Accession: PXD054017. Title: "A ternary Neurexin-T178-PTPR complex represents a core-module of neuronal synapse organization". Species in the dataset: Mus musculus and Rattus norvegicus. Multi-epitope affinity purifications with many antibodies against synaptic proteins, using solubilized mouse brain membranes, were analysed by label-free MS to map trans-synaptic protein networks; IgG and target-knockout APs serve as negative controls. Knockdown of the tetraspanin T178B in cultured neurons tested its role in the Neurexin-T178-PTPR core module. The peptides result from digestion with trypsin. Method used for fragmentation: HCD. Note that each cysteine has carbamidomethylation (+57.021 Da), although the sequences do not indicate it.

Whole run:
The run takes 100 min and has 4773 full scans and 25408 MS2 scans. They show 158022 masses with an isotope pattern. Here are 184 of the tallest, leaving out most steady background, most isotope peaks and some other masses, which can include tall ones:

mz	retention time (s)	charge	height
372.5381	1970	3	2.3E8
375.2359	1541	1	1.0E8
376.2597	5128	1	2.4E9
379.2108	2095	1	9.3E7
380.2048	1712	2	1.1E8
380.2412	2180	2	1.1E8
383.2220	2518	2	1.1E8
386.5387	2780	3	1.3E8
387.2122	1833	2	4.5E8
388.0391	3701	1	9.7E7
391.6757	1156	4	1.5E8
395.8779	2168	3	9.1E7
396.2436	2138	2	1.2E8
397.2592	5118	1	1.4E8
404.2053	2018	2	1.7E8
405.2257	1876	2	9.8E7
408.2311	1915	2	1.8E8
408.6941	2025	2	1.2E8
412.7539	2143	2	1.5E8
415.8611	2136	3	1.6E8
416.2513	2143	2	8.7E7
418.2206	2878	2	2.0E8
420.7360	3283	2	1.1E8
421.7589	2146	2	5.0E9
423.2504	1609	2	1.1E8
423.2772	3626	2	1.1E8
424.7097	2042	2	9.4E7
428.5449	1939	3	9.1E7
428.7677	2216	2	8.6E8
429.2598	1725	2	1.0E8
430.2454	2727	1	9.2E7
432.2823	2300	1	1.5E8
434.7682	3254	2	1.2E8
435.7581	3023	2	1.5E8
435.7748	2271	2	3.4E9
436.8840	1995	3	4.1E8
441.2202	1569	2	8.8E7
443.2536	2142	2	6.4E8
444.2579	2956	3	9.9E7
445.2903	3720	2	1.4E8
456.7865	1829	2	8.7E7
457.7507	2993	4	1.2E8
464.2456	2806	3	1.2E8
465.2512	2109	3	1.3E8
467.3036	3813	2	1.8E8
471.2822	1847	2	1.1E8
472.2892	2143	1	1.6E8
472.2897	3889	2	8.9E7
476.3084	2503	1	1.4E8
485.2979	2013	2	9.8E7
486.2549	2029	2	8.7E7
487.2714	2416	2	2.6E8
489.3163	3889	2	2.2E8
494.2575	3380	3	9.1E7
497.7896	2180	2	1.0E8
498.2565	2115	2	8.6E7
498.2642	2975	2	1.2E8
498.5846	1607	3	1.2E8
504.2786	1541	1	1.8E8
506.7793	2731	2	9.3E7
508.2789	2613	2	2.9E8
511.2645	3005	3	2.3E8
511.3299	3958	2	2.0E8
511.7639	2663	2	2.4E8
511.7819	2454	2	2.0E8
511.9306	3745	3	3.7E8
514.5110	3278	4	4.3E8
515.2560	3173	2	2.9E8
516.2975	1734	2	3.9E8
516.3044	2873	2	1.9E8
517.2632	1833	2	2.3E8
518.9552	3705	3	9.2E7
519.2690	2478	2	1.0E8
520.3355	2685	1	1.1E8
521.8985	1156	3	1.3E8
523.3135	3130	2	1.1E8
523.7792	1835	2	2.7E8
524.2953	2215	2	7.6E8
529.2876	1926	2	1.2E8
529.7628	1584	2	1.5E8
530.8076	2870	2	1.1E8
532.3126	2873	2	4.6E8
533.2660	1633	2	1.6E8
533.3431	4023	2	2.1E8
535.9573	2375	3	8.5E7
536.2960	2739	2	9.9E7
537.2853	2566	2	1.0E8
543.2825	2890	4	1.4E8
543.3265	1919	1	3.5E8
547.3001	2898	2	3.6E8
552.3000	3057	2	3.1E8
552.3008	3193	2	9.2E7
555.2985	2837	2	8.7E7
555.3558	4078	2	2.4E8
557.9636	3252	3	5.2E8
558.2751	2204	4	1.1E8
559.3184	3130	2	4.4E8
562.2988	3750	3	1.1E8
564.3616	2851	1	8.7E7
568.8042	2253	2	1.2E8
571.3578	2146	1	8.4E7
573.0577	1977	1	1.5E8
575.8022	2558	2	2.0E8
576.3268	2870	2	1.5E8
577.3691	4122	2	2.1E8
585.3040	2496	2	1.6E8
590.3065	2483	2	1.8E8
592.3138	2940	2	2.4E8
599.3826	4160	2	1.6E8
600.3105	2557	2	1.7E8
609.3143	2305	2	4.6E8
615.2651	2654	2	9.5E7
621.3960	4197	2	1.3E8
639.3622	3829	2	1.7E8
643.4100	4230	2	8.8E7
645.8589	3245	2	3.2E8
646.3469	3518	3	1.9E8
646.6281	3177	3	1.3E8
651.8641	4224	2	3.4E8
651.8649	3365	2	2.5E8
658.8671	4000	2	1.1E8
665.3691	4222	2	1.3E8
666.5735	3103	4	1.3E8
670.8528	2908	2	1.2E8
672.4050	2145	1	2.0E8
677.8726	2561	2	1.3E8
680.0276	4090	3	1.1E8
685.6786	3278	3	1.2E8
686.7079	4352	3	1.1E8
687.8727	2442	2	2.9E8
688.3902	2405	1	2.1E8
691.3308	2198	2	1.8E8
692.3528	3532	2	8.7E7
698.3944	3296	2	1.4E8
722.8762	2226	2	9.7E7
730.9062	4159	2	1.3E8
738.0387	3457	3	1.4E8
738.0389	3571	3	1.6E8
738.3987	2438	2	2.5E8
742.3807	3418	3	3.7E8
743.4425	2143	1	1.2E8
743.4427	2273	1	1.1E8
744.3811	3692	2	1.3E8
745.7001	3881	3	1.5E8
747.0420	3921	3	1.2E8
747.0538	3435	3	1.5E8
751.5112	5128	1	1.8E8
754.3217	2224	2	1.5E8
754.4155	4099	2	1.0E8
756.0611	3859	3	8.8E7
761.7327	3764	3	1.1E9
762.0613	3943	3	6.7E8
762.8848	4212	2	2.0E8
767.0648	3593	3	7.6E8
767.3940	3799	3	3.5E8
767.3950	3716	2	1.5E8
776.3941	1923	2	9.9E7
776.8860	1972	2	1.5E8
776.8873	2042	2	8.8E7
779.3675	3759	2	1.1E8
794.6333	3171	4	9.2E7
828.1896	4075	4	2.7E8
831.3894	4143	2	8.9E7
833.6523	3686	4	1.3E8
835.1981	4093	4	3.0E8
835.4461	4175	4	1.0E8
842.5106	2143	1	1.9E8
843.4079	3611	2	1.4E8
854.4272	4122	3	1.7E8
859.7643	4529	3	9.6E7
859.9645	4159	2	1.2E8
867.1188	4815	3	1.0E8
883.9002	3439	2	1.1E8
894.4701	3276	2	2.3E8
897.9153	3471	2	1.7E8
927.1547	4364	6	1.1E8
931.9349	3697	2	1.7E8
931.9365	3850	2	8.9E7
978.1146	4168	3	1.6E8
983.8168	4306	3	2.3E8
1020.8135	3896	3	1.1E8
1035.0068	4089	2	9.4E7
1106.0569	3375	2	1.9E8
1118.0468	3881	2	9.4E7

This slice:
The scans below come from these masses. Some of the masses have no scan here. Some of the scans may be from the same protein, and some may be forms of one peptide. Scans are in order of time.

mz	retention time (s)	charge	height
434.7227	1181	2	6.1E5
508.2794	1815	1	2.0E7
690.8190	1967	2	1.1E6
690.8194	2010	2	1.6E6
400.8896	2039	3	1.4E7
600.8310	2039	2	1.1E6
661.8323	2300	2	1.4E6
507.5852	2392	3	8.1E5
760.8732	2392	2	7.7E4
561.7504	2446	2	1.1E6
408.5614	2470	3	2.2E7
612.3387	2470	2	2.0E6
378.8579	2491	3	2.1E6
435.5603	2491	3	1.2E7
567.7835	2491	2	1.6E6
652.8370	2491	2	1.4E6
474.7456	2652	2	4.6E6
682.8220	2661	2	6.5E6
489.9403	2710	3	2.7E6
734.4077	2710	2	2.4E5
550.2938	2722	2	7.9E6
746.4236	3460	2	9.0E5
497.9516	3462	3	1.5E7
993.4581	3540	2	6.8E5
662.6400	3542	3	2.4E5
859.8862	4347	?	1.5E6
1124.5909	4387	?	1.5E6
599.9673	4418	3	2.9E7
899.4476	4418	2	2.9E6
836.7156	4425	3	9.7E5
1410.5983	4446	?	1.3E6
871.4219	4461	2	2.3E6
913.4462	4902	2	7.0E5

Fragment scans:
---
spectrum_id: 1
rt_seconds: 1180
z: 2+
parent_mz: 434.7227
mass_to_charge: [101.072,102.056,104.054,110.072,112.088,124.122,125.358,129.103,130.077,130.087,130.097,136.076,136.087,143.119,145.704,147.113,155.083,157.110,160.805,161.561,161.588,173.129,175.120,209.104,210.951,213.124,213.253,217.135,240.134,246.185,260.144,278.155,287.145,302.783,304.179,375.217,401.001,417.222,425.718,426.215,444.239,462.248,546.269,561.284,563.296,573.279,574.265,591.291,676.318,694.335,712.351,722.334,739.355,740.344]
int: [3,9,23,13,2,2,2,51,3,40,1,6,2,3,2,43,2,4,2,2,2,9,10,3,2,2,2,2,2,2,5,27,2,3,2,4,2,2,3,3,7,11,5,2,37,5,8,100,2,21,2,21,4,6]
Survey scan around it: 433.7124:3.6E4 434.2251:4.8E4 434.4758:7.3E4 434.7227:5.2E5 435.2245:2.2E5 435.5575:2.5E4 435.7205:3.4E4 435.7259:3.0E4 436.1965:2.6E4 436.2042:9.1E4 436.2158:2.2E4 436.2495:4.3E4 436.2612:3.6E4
Call: RFASEMK 99%
Peak assignments:
- 147.113: y1 +K
- 278.155: y2 +M
- 304.179: b2 +RF
- 375.217: b3 +A
- 462.248: b4 +S
- 591.291: b5 +E
- 722.334: b6 +M
- 129.103: y1-H2O
- 130.087: y1-NH3
- 260.144: y2-H2O
- 444.239: b4-H2O
- 573.279: b5-H2O
- 574.265: b5-NH3
- 287.145: b5-H2O++
- 563.296: a5
- 694.335: a6
- 425.718: parent-H2O++
- 426.215: parent-NH3++
- 102.056: immonium E
- 104.054: immonium M
- 112.088: immonium R-NH3

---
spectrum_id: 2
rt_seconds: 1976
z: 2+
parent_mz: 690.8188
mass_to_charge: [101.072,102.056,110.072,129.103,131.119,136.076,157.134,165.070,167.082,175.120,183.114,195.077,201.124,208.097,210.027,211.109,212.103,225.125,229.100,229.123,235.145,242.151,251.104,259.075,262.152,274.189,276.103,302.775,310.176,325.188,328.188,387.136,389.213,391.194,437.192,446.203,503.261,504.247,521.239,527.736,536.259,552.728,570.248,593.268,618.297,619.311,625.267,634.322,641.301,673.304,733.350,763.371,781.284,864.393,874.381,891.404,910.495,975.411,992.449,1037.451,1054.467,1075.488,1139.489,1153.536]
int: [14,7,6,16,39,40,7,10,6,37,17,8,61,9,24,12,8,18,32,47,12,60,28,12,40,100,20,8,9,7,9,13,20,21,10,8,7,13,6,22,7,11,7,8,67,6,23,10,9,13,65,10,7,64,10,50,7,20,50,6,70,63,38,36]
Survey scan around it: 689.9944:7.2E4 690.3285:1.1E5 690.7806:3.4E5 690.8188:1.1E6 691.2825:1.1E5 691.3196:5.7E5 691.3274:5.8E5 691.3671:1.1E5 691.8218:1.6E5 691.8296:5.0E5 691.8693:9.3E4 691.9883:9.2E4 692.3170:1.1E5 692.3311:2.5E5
Call: LQM[+15.9949]QMDNLESR 99%
Peak assignments:
- 175.120: y1 +R
- 262.152: y2 +S
- 391.194: y3 +E
- 733.350: y6 +DNL
- 864.393: y7 +M
- 992.449: y8 +Q
- 1139.489: y9 +M[+15.9949]
- 570.248: y9++
- 242.151: b2 +LQ
- 1075.488: y9-CH4SO
- 625.267: y10-H2O++
- 225.125: b2-NH3
- 325.188: b3-CH4SO
- 101.072: immonium Q
- 102.056: immonium E

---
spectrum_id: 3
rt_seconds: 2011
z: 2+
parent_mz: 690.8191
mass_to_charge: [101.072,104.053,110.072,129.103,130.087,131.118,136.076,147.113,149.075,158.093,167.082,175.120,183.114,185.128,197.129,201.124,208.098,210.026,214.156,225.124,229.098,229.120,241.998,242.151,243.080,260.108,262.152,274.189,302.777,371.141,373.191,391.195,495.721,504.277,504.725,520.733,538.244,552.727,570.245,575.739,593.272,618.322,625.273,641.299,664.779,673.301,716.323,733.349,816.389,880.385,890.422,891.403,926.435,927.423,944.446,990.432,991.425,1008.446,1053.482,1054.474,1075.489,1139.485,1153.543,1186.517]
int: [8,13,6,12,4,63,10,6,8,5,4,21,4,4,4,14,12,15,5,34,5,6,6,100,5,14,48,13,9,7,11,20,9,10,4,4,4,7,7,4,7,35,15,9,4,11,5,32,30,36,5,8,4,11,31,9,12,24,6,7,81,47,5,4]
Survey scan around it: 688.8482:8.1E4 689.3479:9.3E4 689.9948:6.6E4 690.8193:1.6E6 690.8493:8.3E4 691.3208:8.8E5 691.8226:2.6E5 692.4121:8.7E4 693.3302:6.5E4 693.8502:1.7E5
The same precursor as scan 2. A modification may sit on another residue here, which would move the fragments between the two sites. The peaks in common include scan 2's b2, y1, y2, y3, y6, y9 and y9++.
Call: LQMQM[+15.9949]DNLESR 99%
Peak assignments:
- 175.120: y1 +R
- 262.152: y2 +S
- 391.195: y3 +E
- 504.277: y4 +L
- 618.322: y5 +N
- 733.349: y6 +D
- 880.385: y7 +M[+15.9949]
- 1008.446: y8 +Q
- 504.725: y8++
- 1139.485: y9 +M
- 570.245: y9++
- 242.151: b2 +LQ
- 373.191: b3 +M
- 990.432: b8
- 158.093: y1-NH3
- 716.323: y6-NH3
- 816.389: y7-CH4SO
- 944.446: y8-CH4SO
- 991.425: y8-NH3
- 495.721: y8-H2O++
- 1075.489: y9-CH4SO
- 538.244: y9-CH4SO++
- 625.273: y10-H2O++
- 225.124: b2-NH3
- 214.156: a2
- 260.108: internal-QM
- 101.072: immonium Q
- 104.053: immonium M

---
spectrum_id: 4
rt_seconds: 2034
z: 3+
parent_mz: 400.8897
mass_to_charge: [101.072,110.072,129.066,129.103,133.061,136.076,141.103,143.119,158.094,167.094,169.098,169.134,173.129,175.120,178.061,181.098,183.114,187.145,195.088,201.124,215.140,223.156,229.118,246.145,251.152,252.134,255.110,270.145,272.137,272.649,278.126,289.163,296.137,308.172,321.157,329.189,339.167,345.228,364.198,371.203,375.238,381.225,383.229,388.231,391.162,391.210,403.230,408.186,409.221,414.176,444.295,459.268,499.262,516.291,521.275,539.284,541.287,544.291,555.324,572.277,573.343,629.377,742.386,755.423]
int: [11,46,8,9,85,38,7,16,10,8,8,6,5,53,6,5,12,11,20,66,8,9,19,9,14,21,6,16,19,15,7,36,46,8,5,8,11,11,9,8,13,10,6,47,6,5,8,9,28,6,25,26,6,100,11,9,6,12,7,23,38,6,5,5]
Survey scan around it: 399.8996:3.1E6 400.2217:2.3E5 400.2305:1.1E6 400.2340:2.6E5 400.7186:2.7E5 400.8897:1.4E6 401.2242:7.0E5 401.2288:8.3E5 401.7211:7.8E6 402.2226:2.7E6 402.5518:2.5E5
Call: TGHIYLGAVNR 99%
Peak assignments:
- 175.120: y1 +R
- 289.163: y2 +N
- 388.231: y3 +V
- 459.268: y4 +A
- 516.291: y5 +G
- 629.377: y6 +L
- 296.137: b3 +TGH
- 409.221: b4 +I
- 742.386: b7 +YLG
- 158.094: y1-NH3
- 272.137: y2-NH3
- 371.203: y3-NH3
- 499.262: y5-NH3
- 278.126: b3-H2O
- 391.210: b4-H2O
- 381.225: a4
- 101.072: internal-GA-CO
- 129.066: internal-GA
- 167.094: internal-GH-CO
- 195.088: internal-GH
- 223.156: internal-HI-CO
- 251.152: internal-HI
- 308.172: internal-GHI
- 110.072: immonium H
- 136.076: immonium Y

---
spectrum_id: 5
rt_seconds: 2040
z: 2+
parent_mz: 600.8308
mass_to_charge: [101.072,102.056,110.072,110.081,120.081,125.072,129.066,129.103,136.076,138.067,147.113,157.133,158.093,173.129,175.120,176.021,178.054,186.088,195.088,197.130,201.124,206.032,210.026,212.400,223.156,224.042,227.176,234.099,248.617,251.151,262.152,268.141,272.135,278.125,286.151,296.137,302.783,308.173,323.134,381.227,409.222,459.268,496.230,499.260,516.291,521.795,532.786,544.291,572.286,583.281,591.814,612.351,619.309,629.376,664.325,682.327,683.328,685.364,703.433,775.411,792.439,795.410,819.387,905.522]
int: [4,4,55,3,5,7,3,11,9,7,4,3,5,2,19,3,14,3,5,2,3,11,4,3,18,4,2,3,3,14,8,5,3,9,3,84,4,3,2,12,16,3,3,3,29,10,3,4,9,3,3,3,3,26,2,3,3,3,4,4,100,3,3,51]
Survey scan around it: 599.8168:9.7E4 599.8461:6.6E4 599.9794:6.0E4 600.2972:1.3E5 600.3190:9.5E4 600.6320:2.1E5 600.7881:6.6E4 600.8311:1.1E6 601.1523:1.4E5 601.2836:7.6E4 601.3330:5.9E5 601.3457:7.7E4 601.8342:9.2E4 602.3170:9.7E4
Same neutral mass as scan 4, in a different charge state and at about the same time. Recurring here: scan 4's b3, b4, y1, y4, y5 and y6.
Call: TGHIYLGAVNR 99%
Peak assignments:
- 175.120: y1 +R
- 459.268: y4 +AVN
- 516.291: y5 +G
- 629.376: y6 +L
- 792.439: y7 +Y
- 905.522: y8 +I
- 521.795: y9++ +H
- 296.137: b3 +TGH
- 409.222: b4 +I
- 572.286: b5 +Y
- 685.364: b6 +L
- 158.093: y1-NH3
- 272.135: y2-NH3
- 499.260: y5-NH3
- 612.351: y6-NH3
- 775.411: y7-NH3
- 278.125: b3-H2O
- 795.410: b8-H2O
- 268.141: a3
- 381.227: a4
- 544.291: a5
- 101.072: internal-GA-CO
- 129.066: internal-GA
- 195.088: internal-GH
- 223.156: internal-HI-CO
- 251.151: internal-HI
- 308.173: internal-GHI
- 110.072: immonium H
- 136.076: immonium Y

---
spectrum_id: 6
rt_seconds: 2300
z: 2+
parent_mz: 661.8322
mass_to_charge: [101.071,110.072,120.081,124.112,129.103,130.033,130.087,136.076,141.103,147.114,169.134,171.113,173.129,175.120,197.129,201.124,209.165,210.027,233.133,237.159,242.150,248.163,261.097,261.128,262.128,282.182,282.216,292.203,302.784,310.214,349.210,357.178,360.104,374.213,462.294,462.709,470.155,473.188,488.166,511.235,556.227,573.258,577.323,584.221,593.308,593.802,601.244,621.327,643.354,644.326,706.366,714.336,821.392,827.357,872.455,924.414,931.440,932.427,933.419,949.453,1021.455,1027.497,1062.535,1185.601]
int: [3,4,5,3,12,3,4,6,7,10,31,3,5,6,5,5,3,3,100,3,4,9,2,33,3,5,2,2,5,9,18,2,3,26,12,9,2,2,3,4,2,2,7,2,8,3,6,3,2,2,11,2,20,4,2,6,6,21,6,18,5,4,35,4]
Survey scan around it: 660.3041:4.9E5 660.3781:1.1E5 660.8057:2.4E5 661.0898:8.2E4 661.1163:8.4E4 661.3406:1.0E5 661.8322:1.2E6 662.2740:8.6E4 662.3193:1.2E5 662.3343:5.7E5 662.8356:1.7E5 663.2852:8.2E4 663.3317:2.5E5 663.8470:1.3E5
Call: M[+15.9949]ILQDEDITTK 99%
Peak assignments:
- 147.114: y1 +K
- 248.163: y2 +T
- 349.210: y3 +T
- 462.294: y4 +I
- 577.323: y5 +D
- 706.366: y6 +E
- 821.392: y7 +D
- 949.453: y8 +Q
- 1062.535: y9 +L
- 261.128: b2 +M[+15.9949]I
- 374.213: b3 +L
- 129.103: y1-H2O
- 130.087: y1-NH3
- 931.440: y8-H2O
- 932.427: y8-NH3
- 197.129: b2-CH4SO
- 310.214: b3-CH4SO
- 233.133: a2
- 242.150: internal-LQ
- 357.178: internal-LQD
- 360.104: internal-DED
- 473.188: internal-DEDI
- 488.166: internal-QDED
- 101.071: immonium Q

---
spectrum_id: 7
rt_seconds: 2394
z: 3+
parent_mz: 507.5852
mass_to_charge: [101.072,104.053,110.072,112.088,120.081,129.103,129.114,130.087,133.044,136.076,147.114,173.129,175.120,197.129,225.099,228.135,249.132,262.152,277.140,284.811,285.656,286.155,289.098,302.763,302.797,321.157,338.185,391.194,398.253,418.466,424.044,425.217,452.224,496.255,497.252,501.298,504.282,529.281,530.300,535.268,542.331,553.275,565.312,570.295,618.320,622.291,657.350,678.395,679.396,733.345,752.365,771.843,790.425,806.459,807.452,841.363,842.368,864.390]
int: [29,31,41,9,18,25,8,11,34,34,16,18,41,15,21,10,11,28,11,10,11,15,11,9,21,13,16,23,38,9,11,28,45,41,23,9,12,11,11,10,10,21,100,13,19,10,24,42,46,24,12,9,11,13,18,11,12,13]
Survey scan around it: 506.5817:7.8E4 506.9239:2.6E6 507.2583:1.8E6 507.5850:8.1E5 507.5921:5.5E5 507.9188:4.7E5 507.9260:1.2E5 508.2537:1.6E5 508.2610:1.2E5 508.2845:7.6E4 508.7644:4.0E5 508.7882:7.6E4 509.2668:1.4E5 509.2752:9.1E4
Relative to scan 3, this peptide measures about 140.11 Da heavier. Recurring here: scan 3's y1, y2, y3, y4, y5 and y6.
Call: RLQMQMDNLESR 99%
Peak assignments:
- 175.120: y1 +R
- 262.152: y2 +S
- 391.194: y3 +E
- 504.282: y4 +L
- 618.320: y5 +N
- 733.345: y6 +D
- 864.390: y7 +M
- 398.253: b3 +RLQ
- 657.350: b5 +MQ
- 129.114: a1
- 101.072: immonium Q
- 104.053: immonium M
- 112.088: immonium R-NH3
Probable second peptide in the scan: HSSLAGCQIINYR/3 at m/z 506.92, with b2 225.099, y2 338.185, b4 425.217, y3 452.224, b5 496.255, b6 553.275, y4 565.312, y5 678.395, y6 806.459, b8 841.363

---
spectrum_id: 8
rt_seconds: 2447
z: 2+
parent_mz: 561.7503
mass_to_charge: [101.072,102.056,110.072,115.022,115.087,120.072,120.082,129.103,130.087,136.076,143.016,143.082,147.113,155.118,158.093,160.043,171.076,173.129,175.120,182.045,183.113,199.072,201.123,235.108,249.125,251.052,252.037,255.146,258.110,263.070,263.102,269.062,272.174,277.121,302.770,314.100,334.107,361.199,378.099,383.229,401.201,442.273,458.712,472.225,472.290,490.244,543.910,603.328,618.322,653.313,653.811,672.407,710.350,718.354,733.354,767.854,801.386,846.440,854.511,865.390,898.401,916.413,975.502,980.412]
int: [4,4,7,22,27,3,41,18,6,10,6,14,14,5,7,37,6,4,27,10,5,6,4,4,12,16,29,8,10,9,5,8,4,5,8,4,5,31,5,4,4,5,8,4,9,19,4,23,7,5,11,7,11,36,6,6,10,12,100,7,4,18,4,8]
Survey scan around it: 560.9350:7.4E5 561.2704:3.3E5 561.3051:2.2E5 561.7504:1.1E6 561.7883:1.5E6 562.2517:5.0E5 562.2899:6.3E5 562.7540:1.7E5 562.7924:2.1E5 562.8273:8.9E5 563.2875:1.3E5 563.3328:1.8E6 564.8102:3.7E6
Call: AADM[+15.9949]DLEWR 99%
Peak assignments:
- 175.120: y1 +R
- 361.199: y2 +W
- 490.244: y3 +E
- 603.328: y4 +L
- 718.354: y5 +D
- 865.390: y6 +M[+15.9949]
- 980.412: y7 +D
- 143.082: b2 +AA
- 258.110: b3 +D
- 158.093: y1-NH3
- 115.087: a2
- 334.107: internal-ADM[+15.9949]
- 378.099: internal-DM[+15.9949]D
- 102.056: immonium E

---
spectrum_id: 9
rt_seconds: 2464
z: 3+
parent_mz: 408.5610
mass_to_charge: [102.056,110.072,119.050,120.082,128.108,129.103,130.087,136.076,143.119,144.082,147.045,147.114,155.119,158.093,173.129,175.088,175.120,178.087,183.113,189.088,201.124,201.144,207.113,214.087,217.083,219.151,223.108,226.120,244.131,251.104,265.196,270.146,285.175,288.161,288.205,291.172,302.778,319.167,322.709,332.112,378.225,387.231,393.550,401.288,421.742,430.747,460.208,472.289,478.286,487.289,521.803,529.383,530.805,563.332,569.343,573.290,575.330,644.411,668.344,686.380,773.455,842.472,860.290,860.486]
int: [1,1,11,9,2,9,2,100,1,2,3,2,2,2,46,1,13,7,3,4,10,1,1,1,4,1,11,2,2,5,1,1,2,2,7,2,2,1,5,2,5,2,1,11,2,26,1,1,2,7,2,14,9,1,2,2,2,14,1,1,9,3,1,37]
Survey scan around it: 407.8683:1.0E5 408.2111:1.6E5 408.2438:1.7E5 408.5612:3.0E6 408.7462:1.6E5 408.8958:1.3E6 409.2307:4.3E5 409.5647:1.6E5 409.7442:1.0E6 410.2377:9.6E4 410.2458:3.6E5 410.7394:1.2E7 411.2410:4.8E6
Call: YSLSEDKLIR 99%
Peak assignments:
- 175.120: y1 +R
- 288.205: y2 +I
- 401.288: y3 +L
- 529.383: y4 +K
- 265.196: y4++
- 644.411: y5 +D
- 322.709: y5++
- 773.455: y6 +E
- 387.231: y6++
- 860.486: y7 +S
- 430.747: y7++
- 487.289: y8++ +L
- 530.805: y9++ +S
- 251.104: b2 +YS
- 158.093: y1-NH3
- 378.225: y6-H2O++
- 842.472: y7-H2O
- 421.742: y7-H2O++
- 478.286: y8-H2O++
- 521.803: y9-H2O++
- 223.108: a2
- 173.129: internal-SL-CO
- 183.113: internal-SL-H2O
- 189.088: internal-SE-CO
- 201.124: internal-SL
- 217.083: internal-SE
- 244.131: internal-DK
- 332.112: internal-SED
- 460.208: internal-SEDK
- 102.056: immonium E
- 136.076: immonium Y

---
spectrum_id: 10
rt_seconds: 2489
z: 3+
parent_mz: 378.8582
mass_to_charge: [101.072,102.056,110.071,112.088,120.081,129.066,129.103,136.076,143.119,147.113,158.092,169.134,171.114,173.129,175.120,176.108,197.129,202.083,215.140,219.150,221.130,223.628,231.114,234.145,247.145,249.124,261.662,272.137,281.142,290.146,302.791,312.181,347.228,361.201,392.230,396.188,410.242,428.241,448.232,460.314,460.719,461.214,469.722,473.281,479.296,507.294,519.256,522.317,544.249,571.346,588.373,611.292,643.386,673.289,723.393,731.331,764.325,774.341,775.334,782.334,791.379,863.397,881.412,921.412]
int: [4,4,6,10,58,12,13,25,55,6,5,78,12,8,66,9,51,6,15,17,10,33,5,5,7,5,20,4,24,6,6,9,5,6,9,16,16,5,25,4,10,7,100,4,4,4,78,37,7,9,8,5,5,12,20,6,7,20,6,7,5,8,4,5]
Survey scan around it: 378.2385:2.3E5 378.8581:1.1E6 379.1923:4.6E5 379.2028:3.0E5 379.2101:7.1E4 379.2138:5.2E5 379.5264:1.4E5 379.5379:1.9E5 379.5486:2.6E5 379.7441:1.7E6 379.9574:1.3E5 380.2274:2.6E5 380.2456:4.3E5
Call: PVFTEDRDR 99%
Peak assignments:
- 175.120: y1 +R
- 290.146: y2 +D
- 223.628: y3++ +R
- 281.142: y4++ +D
- 396.188: y6++ +TE
- 469.722: y7++ +F
- 519.256: y8++ +V
- 197.129: b2 +PV
- 158.092: y1-NH3
- 272.137: y2-H2O
- 428.241: y3-H2O
- 544.249: y4-NH3
- 673.289: y5-NH3
- 774.341: y6-NH3
- 921.412: y7-NH3
- 460.719: y7-H2O++
- 169.134: a2
- 219.150: internal-VF-CO
- 221.130: internal-FT-CO
- 231.114: internal-FT-H2O
- 247.145: internal-VF
- 249.124: internal-FT
- 102.056: immonium E
- 112.088: immonium R-NH3
- 120.081: immonium F

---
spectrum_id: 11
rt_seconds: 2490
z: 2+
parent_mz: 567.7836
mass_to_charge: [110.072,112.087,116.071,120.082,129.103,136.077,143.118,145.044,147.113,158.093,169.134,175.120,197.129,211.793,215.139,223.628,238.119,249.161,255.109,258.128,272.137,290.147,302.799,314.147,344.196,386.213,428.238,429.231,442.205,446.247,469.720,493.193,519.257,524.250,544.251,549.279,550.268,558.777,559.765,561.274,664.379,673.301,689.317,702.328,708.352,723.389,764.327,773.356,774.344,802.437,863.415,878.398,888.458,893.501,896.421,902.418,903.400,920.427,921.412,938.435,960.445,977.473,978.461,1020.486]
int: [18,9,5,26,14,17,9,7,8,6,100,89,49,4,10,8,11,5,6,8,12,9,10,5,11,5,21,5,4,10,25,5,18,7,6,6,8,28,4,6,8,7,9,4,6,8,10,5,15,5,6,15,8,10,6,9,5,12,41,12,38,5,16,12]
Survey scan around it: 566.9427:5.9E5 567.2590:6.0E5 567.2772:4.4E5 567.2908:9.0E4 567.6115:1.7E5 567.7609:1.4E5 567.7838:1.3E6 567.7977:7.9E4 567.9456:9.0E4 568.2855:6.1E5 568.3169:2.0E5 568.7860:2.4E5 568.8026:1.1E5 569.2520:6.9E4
The same neutral mass as scan 10, in a different charge state and at about the same time. Recurring here: that scan's b2, y1, y2, y7++ and y8++.
Call: PVFTEDRDR 99%
Peak assignments:
- 175.120: y1 +R
- 290.147: y2 +D
- 446.247: y3 +R
- 561.274: y4 +D
- 938.435: y7 +FTE
- 469.720: y7++
- 519.257: y8++ +V
- 197.129: b2 +PV
- 344.196: b3 +F
- 689.317: b6 +TED
- 960.445: b8 +RD
- 158.093: y1-NH3
- 272.137: y2-H2O
- 428.238: y3-H2O
- 544.251: y4-NH3
- 773.356: y6-H2O
- 774.344: y6-NH3
- 920.427: y7-H2O
- 921.412: y7-NH3
- 1020.486: y8-NH3
- 169.134: a2
- 558.777: parent-H2O++
- 493.193: internal-FTED
- 112.087: immonium R-NH3
- 120.082: immonium F

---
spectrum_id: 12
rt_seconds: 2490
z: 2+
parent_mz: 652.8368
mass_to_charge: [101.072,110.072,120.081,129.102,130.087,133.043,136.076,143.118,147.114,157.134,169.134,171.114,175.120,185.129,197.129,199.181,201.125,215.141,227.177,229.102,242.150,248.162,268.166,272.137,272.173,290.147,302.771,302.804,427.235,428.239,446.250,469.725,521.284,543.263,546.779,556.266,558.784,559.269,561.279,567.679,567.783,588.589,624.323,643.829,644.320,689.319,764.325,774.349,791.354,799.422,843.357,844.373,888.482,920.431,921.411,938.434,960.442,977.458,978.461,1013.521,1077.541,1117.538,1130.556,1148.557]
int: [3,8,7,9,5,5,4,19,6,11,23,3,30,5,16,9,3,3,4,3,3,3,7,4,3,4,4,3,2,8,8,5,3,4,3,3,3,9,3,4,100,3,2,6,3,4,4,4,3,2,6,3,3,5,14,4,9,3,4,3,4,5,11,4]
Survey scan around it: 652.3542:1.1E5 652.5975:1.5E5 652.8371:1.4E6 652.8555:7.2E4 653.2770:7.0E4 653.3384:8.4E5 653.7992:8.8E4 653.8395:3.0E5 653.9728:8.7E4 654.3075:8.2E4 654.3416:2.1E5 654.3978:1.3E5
Relative to scan 10, the neutral mass is about 170.11 Da heavier. The two peak together, so the shorter may have broken off the longer in the ion source. Shared peaks include scan 10's y1, y2 and y7++.
Call: GIPVFTEDRDR 99%
Peak assignments:
- 175.120: y1 +R
- 290.147: y2 +D
- 446.250: y3 +R
- 561.279: y4 +D
- 791.354: y6 +TE
- 938.434: y7 +F
- 469.725: y7++
- 567.783: y9++ +PV
- 624.323: y10++ +I
- 171.114: b2 +GI
- 268.166: b3 +P
- 1130.556: b10
- 272.137: y2-H2O
- 428.239: y3-H2O
- 543.263: y4-H2O
- 774.349: y6-NH3
- 920.431: y7-H2O
- 921.411: y7-NH3
- 1117.538: y9-NH3
- 558.784: y9-H2O++
- 559.269: y9-NH3++
- 143.118: a2
- 643.829: parent-H2O++
- 644.320: parent-NH3++
- 169.134: internal-PV-CO
- 197.129: internal-PV
- 689.319: internal-PVFTED
- 120.081: immonium F

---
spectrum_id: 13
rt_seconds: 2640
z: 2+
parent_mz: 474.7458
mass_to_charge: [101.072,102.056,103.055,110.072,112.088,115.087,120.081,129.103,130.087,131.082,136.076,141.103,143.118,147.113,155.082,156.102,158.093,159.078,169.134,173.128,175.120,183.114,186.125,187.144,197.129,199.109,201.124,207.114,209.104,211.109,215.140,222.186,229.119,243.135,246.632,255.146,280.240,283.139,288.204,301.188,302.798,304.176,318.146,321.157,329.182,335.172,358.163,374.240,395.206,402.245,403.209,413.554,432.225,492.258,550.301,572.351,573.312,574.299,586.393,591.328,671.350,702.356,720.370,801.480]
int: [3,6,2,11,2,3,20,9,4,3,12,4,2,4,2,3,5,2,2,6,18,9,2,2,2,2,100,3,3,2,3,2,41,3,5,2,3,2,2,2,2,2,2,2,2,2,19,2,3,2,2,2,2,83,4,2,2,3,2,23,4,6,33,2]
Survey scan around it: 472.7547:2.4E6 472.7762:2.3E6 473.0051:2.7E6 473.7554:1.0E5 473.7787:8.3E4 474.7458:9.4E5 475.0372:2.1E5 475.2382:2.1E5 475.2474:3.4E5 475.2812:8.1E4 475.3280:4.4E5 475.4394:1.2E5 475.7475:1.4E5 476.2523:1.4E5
Call: DLEVPGYR 99%
Peak assignments:
- 175.120: y1 +R
- 395.206: y3 +GY
- 492.258: y4 +P
- 246.632: y4++
- 591.328: y5 +V
- 720.370: y6 +E
- 229.119: b2 +DL
- 358.163: b3 +E
- 158.093: y1-NH3
- 321.157: y2-NH3
- 574.299: y5-NH3
- 702.356: y6-H2O
- 211.109: b2-H2O
- 201.124: a2
- 155.082: internal-PG
- 169.134: internal-VP-CO
- 197.129: internal-VP
- 215.140: internal-LE-CO
- 243.135: internal-LE
- 318.146: internal-PGY
- 102.056: immonium E
- 112.088: immonium R-NH3
- 136.076: immonium Y

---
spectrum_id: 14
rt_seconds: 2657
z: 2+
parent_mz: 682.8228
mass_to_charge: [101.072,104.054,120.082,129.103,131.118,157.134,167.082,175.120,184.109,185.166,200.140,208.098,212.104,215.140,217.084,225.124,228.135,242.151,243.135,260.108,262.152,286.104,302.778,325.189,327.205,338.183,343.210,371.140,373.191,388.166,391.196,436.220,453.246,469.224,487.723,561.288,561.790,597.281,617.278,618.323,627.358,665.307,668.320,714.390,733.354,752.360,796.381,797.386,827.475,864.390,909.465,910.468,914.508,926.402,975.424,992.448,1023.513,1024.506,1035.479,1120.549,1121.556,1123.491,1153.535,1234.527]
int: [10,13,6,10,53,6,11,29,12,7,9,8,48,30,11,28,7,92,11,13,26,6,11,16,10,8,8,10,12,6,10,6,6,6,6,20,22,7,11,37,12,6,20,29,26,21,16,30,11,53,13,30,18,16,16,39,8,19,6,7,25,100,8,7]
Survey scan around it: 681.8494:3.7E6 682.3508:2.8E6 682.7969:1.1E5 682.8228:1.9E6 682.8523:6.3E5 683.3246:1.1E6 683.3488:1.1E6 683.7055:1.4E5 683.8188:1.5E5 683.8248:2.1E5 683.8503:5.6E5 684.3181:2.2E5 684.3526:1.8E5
Compared with scan 2, the neutral mass is about 15.99 Da lighter. Recurring here: scan 2's b2, y1, y2, y3, y6, y7 and y8. Shifted by that mass: that scan's y9 to 1123.491.
Call: LQMQMDNLESR 99%
Peak assignments:
- 175.120: y1 +R
- 262.152: y2 +S
- 391.196: y3 +E
- 618.323: y5 +NL
- 733.354: y6 +D
- 864.390: y7 +M
- 992.448: y8 +Q
- 1123.491: y9 +M
- 242.151: b2 +LQ
- 373.191: b3 +M
- 975.424: y8-NH3
- 487.723: y8-H2O++
- 1234.527: y10-NH3
- 617.278: y10-H2O++
- 225.124: b2-NH3
- 200.140: internal-NL-CO
- 217.084: internal-ES
- 228.135: internal-NL
- 260.108: internal-QM
- 388.166: internal-QMQ
- 101.072: immonium Q
- 104.054: immonium M
Probable second peptide in the scan: LEPNLQAQMYR/2 at m/z 681.85, with b2 243.135, y2 338.183, y3 469.224, y4 597.281, y5 668.320, y6 796.381, y7 909.465, y8 1023.513

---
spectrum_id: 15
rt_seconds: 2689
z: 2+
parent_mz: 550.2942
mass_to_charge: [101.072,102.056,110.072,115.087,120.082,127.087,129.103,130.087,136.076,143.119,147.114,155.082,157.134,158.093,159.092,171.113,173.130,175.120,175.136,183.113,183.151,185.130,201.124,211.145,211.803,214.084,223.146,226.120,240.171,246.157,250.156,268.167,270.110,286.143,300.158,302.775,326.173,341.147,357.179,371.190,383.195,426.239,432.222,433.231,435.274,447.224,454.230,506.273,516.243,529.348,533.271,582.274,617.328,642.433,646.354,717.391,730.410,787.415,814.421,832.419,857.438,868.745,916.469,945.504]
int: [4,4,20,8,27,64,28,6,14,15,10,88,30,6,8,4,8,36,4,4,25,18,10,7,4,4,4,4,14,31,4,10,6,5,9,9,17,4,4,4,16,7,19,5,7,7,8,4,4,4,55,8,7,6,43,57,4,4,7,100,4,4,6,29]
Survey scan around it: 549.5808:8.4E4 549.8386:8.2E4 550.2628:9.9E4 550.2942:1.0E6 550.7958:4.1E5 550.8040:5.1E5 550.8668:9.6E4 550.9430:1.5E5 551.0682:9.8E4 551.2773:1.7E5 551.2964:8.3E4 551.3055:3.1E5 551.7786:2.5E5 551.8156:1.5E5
Call: GPIDAITGEAR 99%
Peak assignments:
- 175.120: y1 +R
- 246.157: y2 +A
- 432.222: y4 +GE
- 533.271: y5 +T
- 646.354: y6 +I
- 717.391: y7 +A
- 832.419: y8 +D
- 945.504: y9 +I
- 155.082: b2 +GP
- 268.167: b3 +I
- 383.195: b4 +D
- 454.230: b5 +A
- 158.093: y1-NH3
- 516.243: y5-NH3
- 250.156: b3-H2O
- 127.087: a2
- 240.171: a3
- 426.239: a5
- 157.134: internal-AI-CO
- 183.151: internal-PI-CO
- 185.130: internal-AI
- 211.145: internal-PI
- 300.158: internal-IDA
- 326.173: internal-PID
- 102.056: immonium E

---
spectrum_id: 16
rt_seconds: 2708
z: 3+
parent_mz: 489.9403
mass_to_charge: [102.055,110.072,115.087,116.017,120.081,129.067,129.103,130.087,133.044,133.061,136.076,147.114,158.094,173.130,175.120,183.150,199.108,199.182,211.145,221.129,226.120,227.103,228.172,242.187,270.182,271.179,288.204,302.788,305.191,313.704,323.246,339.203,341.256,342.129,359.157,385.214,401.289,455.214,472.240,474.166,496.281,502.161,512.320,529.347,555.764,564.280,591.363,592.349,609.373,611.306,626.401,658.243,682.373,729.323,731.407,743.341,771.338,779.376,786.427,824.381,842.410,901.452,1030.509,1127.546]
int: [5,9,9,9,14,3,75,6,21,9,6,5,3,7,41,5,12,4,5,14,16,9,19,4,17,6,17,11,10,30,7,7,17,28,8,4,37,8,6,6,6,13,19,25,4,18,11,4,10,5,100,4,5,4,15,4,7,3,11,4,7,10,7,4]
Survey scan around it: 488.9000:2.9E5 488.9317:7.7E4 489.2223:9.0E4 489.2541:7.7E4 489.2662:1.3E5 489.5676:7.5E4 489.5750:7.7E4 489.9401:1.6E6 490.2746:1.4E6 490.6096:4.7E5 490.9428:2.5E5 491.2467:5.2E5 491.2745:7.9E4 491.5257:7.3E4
Call: VKLPEDCPQLLR 98%
Peak assignments:
- 175.120: y1 +R
- 288.204: y2 +L
- 401.289: y3 +L
- 529.347: y4 +Q
- 626.401: y5 +P
- 313.704: y5++
- 786.427: y6 +C
- 901.452: y7 +D
- 1030.509: y8 +E
- 1127.546: y9 +P
- 564.280: y9++
- 228.172: b2 +VK
- 341.256: b3 +L
- 682.373: b6 +PED
- 842.410: b7 +C
- 158.094: y1-NH3
- 271.179: y2-NH3
- 512.320: y4-NH3
- 609.373: y5-NH3
- 305.191: y5-NH3++
- 555.764: y9-NH3++
- 211.145: b2-NH3
- 323.246: b3-H2O
- 199.108: internal-PE-CO
- 226.120: internal-PQ
- 227.103: internal-PE
- 242.187: internal-KL
- 339.203: internal-PQL
- 342.129: internal-PED
- 455.214: internal-LPED
- 502.161: internal-PEDC
- 102.055: immonium E
- 133.044: immonium C(cam)

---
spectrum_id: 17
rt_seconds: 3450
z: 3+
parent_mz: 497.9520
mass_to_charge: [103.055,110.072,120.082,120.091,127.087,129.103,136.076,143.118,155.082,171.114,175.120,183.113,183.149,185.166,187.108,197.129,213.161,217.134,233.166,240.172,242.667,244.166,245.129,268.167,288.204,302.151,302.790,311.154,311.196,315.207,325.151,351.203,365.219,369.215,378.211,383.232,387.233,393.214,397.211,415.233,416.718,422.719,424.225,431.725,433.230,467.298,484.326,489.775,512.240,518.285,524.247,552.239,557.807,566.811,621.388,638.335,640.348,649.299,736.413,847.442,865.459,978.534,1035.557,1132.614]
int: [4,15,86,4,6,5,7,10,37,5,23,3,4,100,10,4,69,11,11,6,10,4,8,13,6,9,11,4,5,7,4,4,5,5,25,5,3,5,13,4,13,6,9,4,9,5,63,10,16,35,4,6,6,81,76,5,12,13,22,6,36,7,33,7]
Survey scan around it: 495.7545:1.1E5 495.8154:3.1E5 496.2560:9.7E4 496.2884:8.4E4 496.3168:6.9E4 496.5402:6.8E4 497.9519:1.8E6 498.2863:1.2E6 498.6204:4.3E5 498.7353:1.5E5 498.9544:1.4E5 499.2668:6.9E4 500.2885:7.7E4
Call: VLFPGIEDHPVLR 99%
Peak assignments:
- 175.120: y1 +R
- 288.204: y2 +L
- 484.326: y4 +PV
- 242.667: y4++
- 621.388: y5 +H
- 311.196: y5++
- 736.413: y6 +D
- 865.459: y7 +E
- 433.230: y7++
- 978.534: y8 +I
- 489.775: y8++
- 1035.557: y9 +G
- 518.285: y9++
- 1132.614: y10 +P
- 566.811: y10++
- 378.211: y10+++
- 640.348: y11++ +F
- 213.161: b2 +VL
- 467.298: y4-NH3
- 847.442: y7-H2O
- 424.225: y7-H2O++
- 557.807: y10-H2O++
- 185.166: a2
- 127.087: internal-PG-CO
- 143.118: internal-GI-CO
- 155.082: internal-PG
- 171.114: internal-GI
- 197.129: internal-PV
- 217.134: internal-FP-CO
- 245.129: internal-FP
- 268.167: internal-PGI
- 302.151: internal-FPG
- 397.211: internal-PGIE
- 415.233: internal-LFPG
- 512.240: internal-PGIED
- 649.299: internal-PGIEDH
- 110.072: immonium H
- 120.082: immonium F

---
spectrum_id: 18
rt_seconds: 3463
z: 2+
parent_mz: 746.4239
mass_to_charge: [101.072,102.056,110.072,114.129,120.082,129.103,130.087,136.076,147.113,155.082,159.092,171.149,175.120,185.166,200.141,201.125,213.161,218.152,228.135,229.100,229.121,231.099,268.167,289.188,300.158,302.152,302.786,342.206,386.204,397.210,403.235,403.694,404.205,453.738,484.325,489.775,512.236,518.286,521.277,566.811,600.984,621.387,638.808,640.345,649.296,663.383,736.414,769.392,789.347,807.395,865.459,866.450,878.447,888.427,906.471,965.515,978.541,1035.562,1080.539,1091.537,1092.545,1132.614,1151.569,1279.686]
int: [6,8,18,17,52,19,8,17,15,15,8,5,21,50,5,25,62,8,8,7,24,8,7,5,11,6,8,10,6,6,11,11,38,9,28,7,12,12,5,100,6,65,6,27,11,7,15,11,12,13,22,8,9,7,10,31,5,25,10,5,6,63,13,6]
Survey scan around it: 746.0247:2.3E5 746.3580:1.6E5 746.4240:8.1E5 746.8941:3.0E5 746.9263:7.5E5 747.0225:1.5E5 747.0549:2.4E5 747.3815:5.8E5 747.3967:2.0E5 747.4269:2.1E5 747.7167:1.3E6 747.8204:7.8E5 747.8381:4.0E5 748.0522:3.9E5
Same neutral mass as scan 17, in a different charge state and at about the same time. Recurring here: that scan's y7, y8, y8++, y9, y9++, y10, y10++ and y11++.
Call: VLFPGIEDHPVLR 99%
Peak assignments:
- 175.120: y1 +R
- 484.325: y4 +PVL
- 621.387: y5 +H
- 736.414: y6 +D
- 865.459: y7 +E
- 978.541: y8 +I
- 489.775: y8++
- 1035.562: y9 +G
- 518.286: y9++
- 1132.614: y10 +P
- 566.811: y10++
- 1279.686: y11 +F
- 640.345: y11++
- 213.161: b2 +VL
- 185.166: a2
- 155.082: internal-PG
- 268.167: internal-PGI
- 300.158: internal-GIE
- 302.152: internal-FPG
- 397.210: internal-PGIE
- 512.236: internal-PGIED
- 649.296: internal-PGIEDH
- 102.056: immonium E
- 110.072: immonium H
- 120.082: immonium F

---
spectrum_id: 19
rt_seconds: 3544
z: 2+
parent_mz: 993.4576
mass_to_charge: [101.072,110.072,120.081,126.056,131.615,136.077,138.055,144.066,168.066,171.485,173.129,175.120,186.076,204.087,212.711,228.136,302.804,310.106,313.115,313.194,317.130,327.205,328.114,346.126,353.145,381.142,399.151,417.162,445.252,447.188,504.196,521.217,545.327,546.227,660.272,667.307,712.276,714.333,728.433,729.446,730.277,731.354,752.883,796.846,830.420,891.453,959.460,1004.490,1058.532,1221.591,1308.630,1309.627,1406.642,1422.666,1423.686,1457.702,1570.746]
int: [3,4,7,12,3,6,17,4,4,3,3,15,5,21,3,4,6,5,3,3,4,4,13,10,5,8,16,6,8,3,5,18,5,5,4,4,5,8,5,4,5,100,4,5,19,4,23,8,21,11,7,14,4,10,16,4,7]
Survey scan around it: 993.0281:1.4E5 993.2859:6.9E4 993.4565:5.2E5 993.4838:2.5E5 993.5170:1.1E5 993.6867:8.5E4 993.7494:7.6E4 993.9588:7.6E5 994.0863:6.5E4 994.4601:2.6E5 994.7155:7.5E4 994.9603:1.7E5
Call: EDTAFNSYVEVPIGCER 99%
Peak assignments:
- 175.120: y1 +R
- 521.217: y4 +GCE
- 731.354: y6 +PI
- 830.420: y7 +V
- 959.460: y8 +E
- 1058.532: y9 +V
- 1221.591: y10 +Y
- 1308.630: y11 +S
- 1422.666: y12 +N
- 346.126: b3 +EDT
- 417.162: b4 +A
- 504.196: y4-NH3
- 714.333: y6-NH3
- 328.114: b3-H2O
- 399.151: b4-H2O
- 546.227: b5-H2O
- 660.272: b6-H2O
- 120.081: immonium F
- 136.077: immonium Y

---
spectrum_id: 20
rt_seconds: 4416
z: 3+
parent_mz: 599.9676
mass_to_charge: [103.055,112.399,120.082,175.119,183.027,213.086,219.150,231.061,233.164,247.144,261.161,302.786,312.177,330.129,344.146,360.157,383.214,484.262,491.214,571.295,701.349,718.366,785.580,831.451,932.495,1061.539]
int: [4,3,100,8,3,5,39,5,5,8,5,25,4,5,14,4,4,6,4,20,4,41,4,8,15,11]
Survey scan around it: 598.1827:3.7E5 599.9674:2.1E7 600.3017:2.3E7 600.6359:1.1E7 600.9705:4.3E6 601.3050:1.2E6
Call: FVDDLFETIFSTAHR 99%
Peak assignments:
- 175.119: y1 +R
- 312.177: y2 +H
- 383.214: y3 +A
- 484.262: y4 +T
- 571.295: y5 +S
- 718.366: y6 +F
- 831.451: y7 +I
- 932.495: y8 +T
- 1061.539: y9 +E
- 247.144: b2 +FV
- 219.150: a2
- 231.061: internal-DD
- 233.164: internal-LF-CO
- 261.161: internal-LF
- 330.129: internal-VDD
- 344.146: internal-DDL
- 491.214: internal-DDLF
- 120.082: immonium F

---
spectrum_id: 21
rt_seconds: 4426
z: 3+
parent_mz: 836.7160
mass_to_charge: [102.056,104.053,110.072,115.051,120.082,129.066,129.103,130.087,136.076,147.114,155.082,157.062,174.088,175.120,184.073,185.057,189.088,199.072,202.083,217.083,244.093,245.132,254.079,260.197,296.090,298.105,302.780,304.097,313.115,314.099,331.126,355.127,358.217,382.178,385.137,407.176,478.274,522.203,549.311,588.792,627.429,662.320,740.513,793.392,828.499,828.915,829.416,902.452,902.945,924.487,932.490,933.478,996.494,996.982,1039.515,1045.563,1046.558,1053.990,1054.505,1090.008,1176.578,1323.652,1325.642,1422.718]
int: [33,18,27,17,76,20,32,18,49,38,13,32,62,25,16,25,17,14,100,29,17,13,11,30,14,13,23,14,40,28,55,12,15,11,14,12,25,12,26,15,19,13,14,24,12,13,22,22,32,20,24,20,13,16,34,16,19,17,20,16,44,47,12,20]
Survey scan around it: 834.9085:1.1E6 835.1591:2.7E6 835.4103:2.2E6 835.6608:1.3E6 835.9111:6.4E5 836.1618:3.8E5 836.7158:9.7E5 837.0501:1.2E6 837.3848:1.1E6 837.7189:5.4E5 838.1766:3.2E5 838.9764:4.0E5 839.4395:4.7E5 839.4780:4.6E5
Call: NSEADGMFAYVFHDEFVASMIK 99%
Peak assignments:
- 147.114: y1 +K
- 260.197: y2 +I
- 478.274: y4 +SM
- 549.311: y5 +A
- 924.487: y8 +EFV
- 1039.515: y9 +D
- 1176.578: y10 +H
- 588.792: y10++
- 1323.652: y11 +F
- 662.320: y11++
- 1422.718: y12 +V
- 793.392: y13++ +Y
- 828.915: y14++ +A
- 902.452: y15++ +F
- 1053.990: y18++ +DGM
- 202.083: b2 +NS
- 331.126: b3 +E
- 129.103: y1-H2O
- 130.087: y1-NH3
- 184.073: b2-H2O
- 185.057: b2-NH3
- 313.115: b3-H2O
- 314.099: b3-NH3
- 385.137: b4-NH3
- 174.088: a2
- 189.088: internal-SE-CO
- 199.072: internal-SE-H2O
- 217.083: internal-SE
- 244.093: internal-ADG
- 245.132: internal-MI
- 304.097: internal-DGM
- 382.178: internal-FAY
- 407.176: internal-GMFA
- 102.056: immonium E
- 104.053: immonium M
- 110.072: immonium H
- 120.082: immonium F
- 136.076: immonium Y
- 829.416: y14++ isotope

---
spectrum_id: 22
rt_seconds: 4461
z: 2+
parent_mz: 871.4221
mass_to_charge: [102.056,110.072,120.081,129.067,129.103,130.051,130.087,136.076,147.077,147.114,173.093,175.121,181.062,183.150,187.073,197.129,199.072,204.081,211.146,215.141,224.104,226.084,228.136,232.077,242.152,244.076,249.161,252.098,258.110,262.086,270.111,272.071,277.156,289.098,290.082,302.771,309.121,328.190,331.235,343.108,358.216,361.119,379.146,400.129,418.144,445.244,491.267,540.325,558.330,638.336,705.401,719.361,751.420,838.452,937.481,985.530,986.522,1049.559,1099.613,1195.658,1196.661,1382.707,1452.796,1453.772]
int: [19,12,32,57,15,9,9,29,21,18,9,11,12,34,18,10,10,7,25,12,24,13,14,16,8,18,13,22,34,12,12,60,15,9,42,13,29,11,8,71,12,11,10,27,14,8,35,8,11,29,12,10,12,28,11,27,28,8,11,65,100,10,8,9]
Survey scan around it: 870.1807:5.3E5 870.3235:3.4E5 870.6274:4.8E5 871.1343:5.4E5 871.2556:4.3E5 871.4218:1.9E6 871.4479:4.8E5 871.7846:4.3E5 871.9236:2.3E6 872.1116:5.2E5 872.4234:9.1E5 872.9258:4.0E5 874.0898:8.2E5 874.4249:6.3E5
Call: ECAGEPLFSLFCAIK 99%
Peak assignments:
- 147.114: y1 +K
- 331.235: y3 +AI
- 491.267: y4 +C
- 638.336: y5 +F
- 751.420: y6 +L
- 838.452: y7 +S
- 985.530: y8 +F
- 1195.658: y10 +PL
- 290.082: b2 +EC
- 361.119: b3 +A
- 418.144: b4 +G
- 129.103: y1-H2O
- 130.087: y1-NH3
- 272.071: b2-H2O
- 343.108: b3-H2O
- 400.129: b4-H2O
- 102.056: a1
- 262.086: a2
- 258.110: internal-AGE
- 289.098: internal-CAG
- 358.216: internal-PLF
- 379.146: internal-FCA
- 445.244: internal-PLFS
- 558.330: internal-PLFSL
- 705.401: internal-PLFSLF
- 120.081: immonium F

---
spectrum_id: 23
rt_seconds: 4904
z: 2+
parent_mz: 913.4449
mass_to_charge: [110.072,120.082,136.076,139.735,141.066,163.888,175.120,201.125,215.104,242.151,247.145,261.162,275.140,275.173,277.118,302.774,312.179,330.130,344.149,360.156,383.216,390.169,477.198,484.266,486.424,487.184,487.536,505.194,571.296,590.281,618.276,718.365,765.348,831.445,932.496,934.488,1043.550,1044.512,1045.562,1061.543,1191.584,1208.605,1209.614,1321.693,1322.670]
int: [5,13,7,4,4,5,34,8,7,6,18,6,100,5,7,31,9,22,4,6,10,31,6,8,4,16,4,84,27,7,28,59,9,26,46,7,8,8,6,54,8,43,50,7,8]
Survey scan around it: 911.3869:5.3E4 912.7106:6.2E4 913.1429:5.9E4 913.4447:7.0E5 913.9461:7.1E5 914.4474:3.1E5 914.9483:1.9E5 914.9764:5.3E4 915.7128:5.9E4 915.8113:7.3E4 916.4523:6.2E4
Compared with scan 20, the neutral mass is about 27.99 Da heavier. Shared peaks include scan 20's y2, y3, y4, y5, y6, y7, y8 and y9. Shifted by that mass: scan 20's b2 to 275.140.
Call: [+27.9949]-FVDDLFETIFSTAHR 80%
Peak assignments:
- 175.120: y1 +R
- 312.179: y2 +H
- 383.216: y3 +A
- 484.266: y4 +T
- 571.296: y5 +S
- 718.365: y6 +F
- 831.445: y7 +I
- 932.496: y8 +T
- 1061.543: y9 +E
- 1208.605: y10 +F
- 1321.693: y11 +L
- 275.140: b2 +[+27.9949]-FV
- 390.169: b3 +D
- 505.194: b4 +D
- 618.276: b5 +L
- 765.348: b6 +F
- 1044.512: y9-NH3
- 1191.584: y10-NH3
- 487.184: b4-H2O
- 247.145: a2
- 477.198: a4
- 590.281: a5
- 215.104: internal-VD
- 261.162: internal-LF
- 277.118: internal-FE
- 330.130: internal-VDD
- 344.149: internal-DDL
- 110.072: immonium H
- 120.082: immonium F
- 1209.614: y10 isotope

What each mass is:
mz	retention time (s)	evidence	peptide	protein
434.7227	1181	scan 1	RFASEMK	Plxna4
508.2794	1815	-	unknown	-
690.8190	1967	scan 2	LQM[+15.9949]QMDNLESR	Plxna4 (or a close relative)
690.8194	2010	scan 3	LQMQM[+15.9949]DNLESR	Plxna4 (or a close relative)
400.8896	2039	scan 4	TGHIYLGAVNR	Plxna4
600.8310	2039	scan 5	TGHIYLGAVNR	Plxna4
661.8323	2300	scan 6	M[+15.9949]ILQDEDITTK	Plxna4
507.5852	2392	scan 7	RLQMQMDNLESR	Plxna4 (or a close relative)
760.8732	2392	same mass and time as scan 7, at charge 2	RLQMQMDNLESR	Plxna4 (or a close relative)
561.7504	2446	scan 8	AADM[+15.9949]DLEWR	Plxna4
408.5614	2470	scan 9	YSLSEDKLIR	Plxna4 (or a close relative)
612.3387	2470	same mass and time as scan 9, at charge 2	YSLSEDKLIR	Plxna4 (or a close relative)
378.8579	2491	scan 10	PVFTEDRDR	Plxna4
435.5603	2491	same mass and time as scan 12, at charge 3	GIPVFTEDRDR	Plxna4
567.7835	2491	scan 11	PVFTEDRDR	Plxna4
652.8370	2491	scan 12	GIPVFTEDRDR	Plxna4
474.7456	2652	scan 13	DLEVPGYR	Plxna4
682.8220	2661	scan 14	LQMQMDNLESR	Plxna4 (or a close relative)
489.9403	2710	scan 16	VKLPEDCPQLLR	Plxna4
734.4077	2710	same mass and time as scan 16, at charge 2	VKLPEDCPQLLR	Plxna4
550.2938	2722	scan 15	GPIDAITGEAR	Plxna4 (or a close relative)
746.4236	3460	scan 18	VLFPGIEDHPVLR	Plxna4 (or a close relative)
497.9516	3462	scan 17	VLFPGIEDHPVLR	Plxna4 (or a close relative)
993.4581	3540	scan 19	EDTAFNSYVEVPIGCER	Plxna4
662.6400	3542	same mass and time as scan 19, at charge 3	EDTAFNSYVEVPIGCER	Plxna4
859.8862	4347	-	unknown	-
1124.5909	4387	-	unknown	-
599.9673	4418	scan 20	FVDDLFETIFSTAHR	Plxna4 (or a close relative)
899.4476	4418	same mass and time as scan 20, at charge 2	FVDDLFETIFSTAHR	Plxna4 (or a close relative)
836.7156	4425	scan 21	NSEADGMFAYVFHDEFVASMIK	Plxna4
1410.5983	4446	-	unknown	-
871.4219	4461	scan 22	ECAGEPLFSLFCAIK	Plxna4
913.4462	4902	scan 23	[+27.9949]-FVDDLFETIFSTAHR (uncertain)	Plxna4 (or a close relative), if the peptide is right

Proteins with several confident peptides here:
- Scans 1, 2, 3, 4, 5, 6, 7, 8, 9, 10, 11, 12, 13, 14, 15, 16, 17, 18, 19, 20, 21 and 22: 17 peptides of Plexin-A4 (Plxna4, Q80UG2, Mus musculus). These scans cover residues 59-69, 206-227, 285-301, 420-430, 549-555, 694-705, 1272-1283, 1323-1343, 1451-1465, 1471-1491, 1547-1555, 1562-1572 and 1690-1704 of its 1893 residues. 6 of the peptides could also come from a close relative. Scan 23 may belong here too.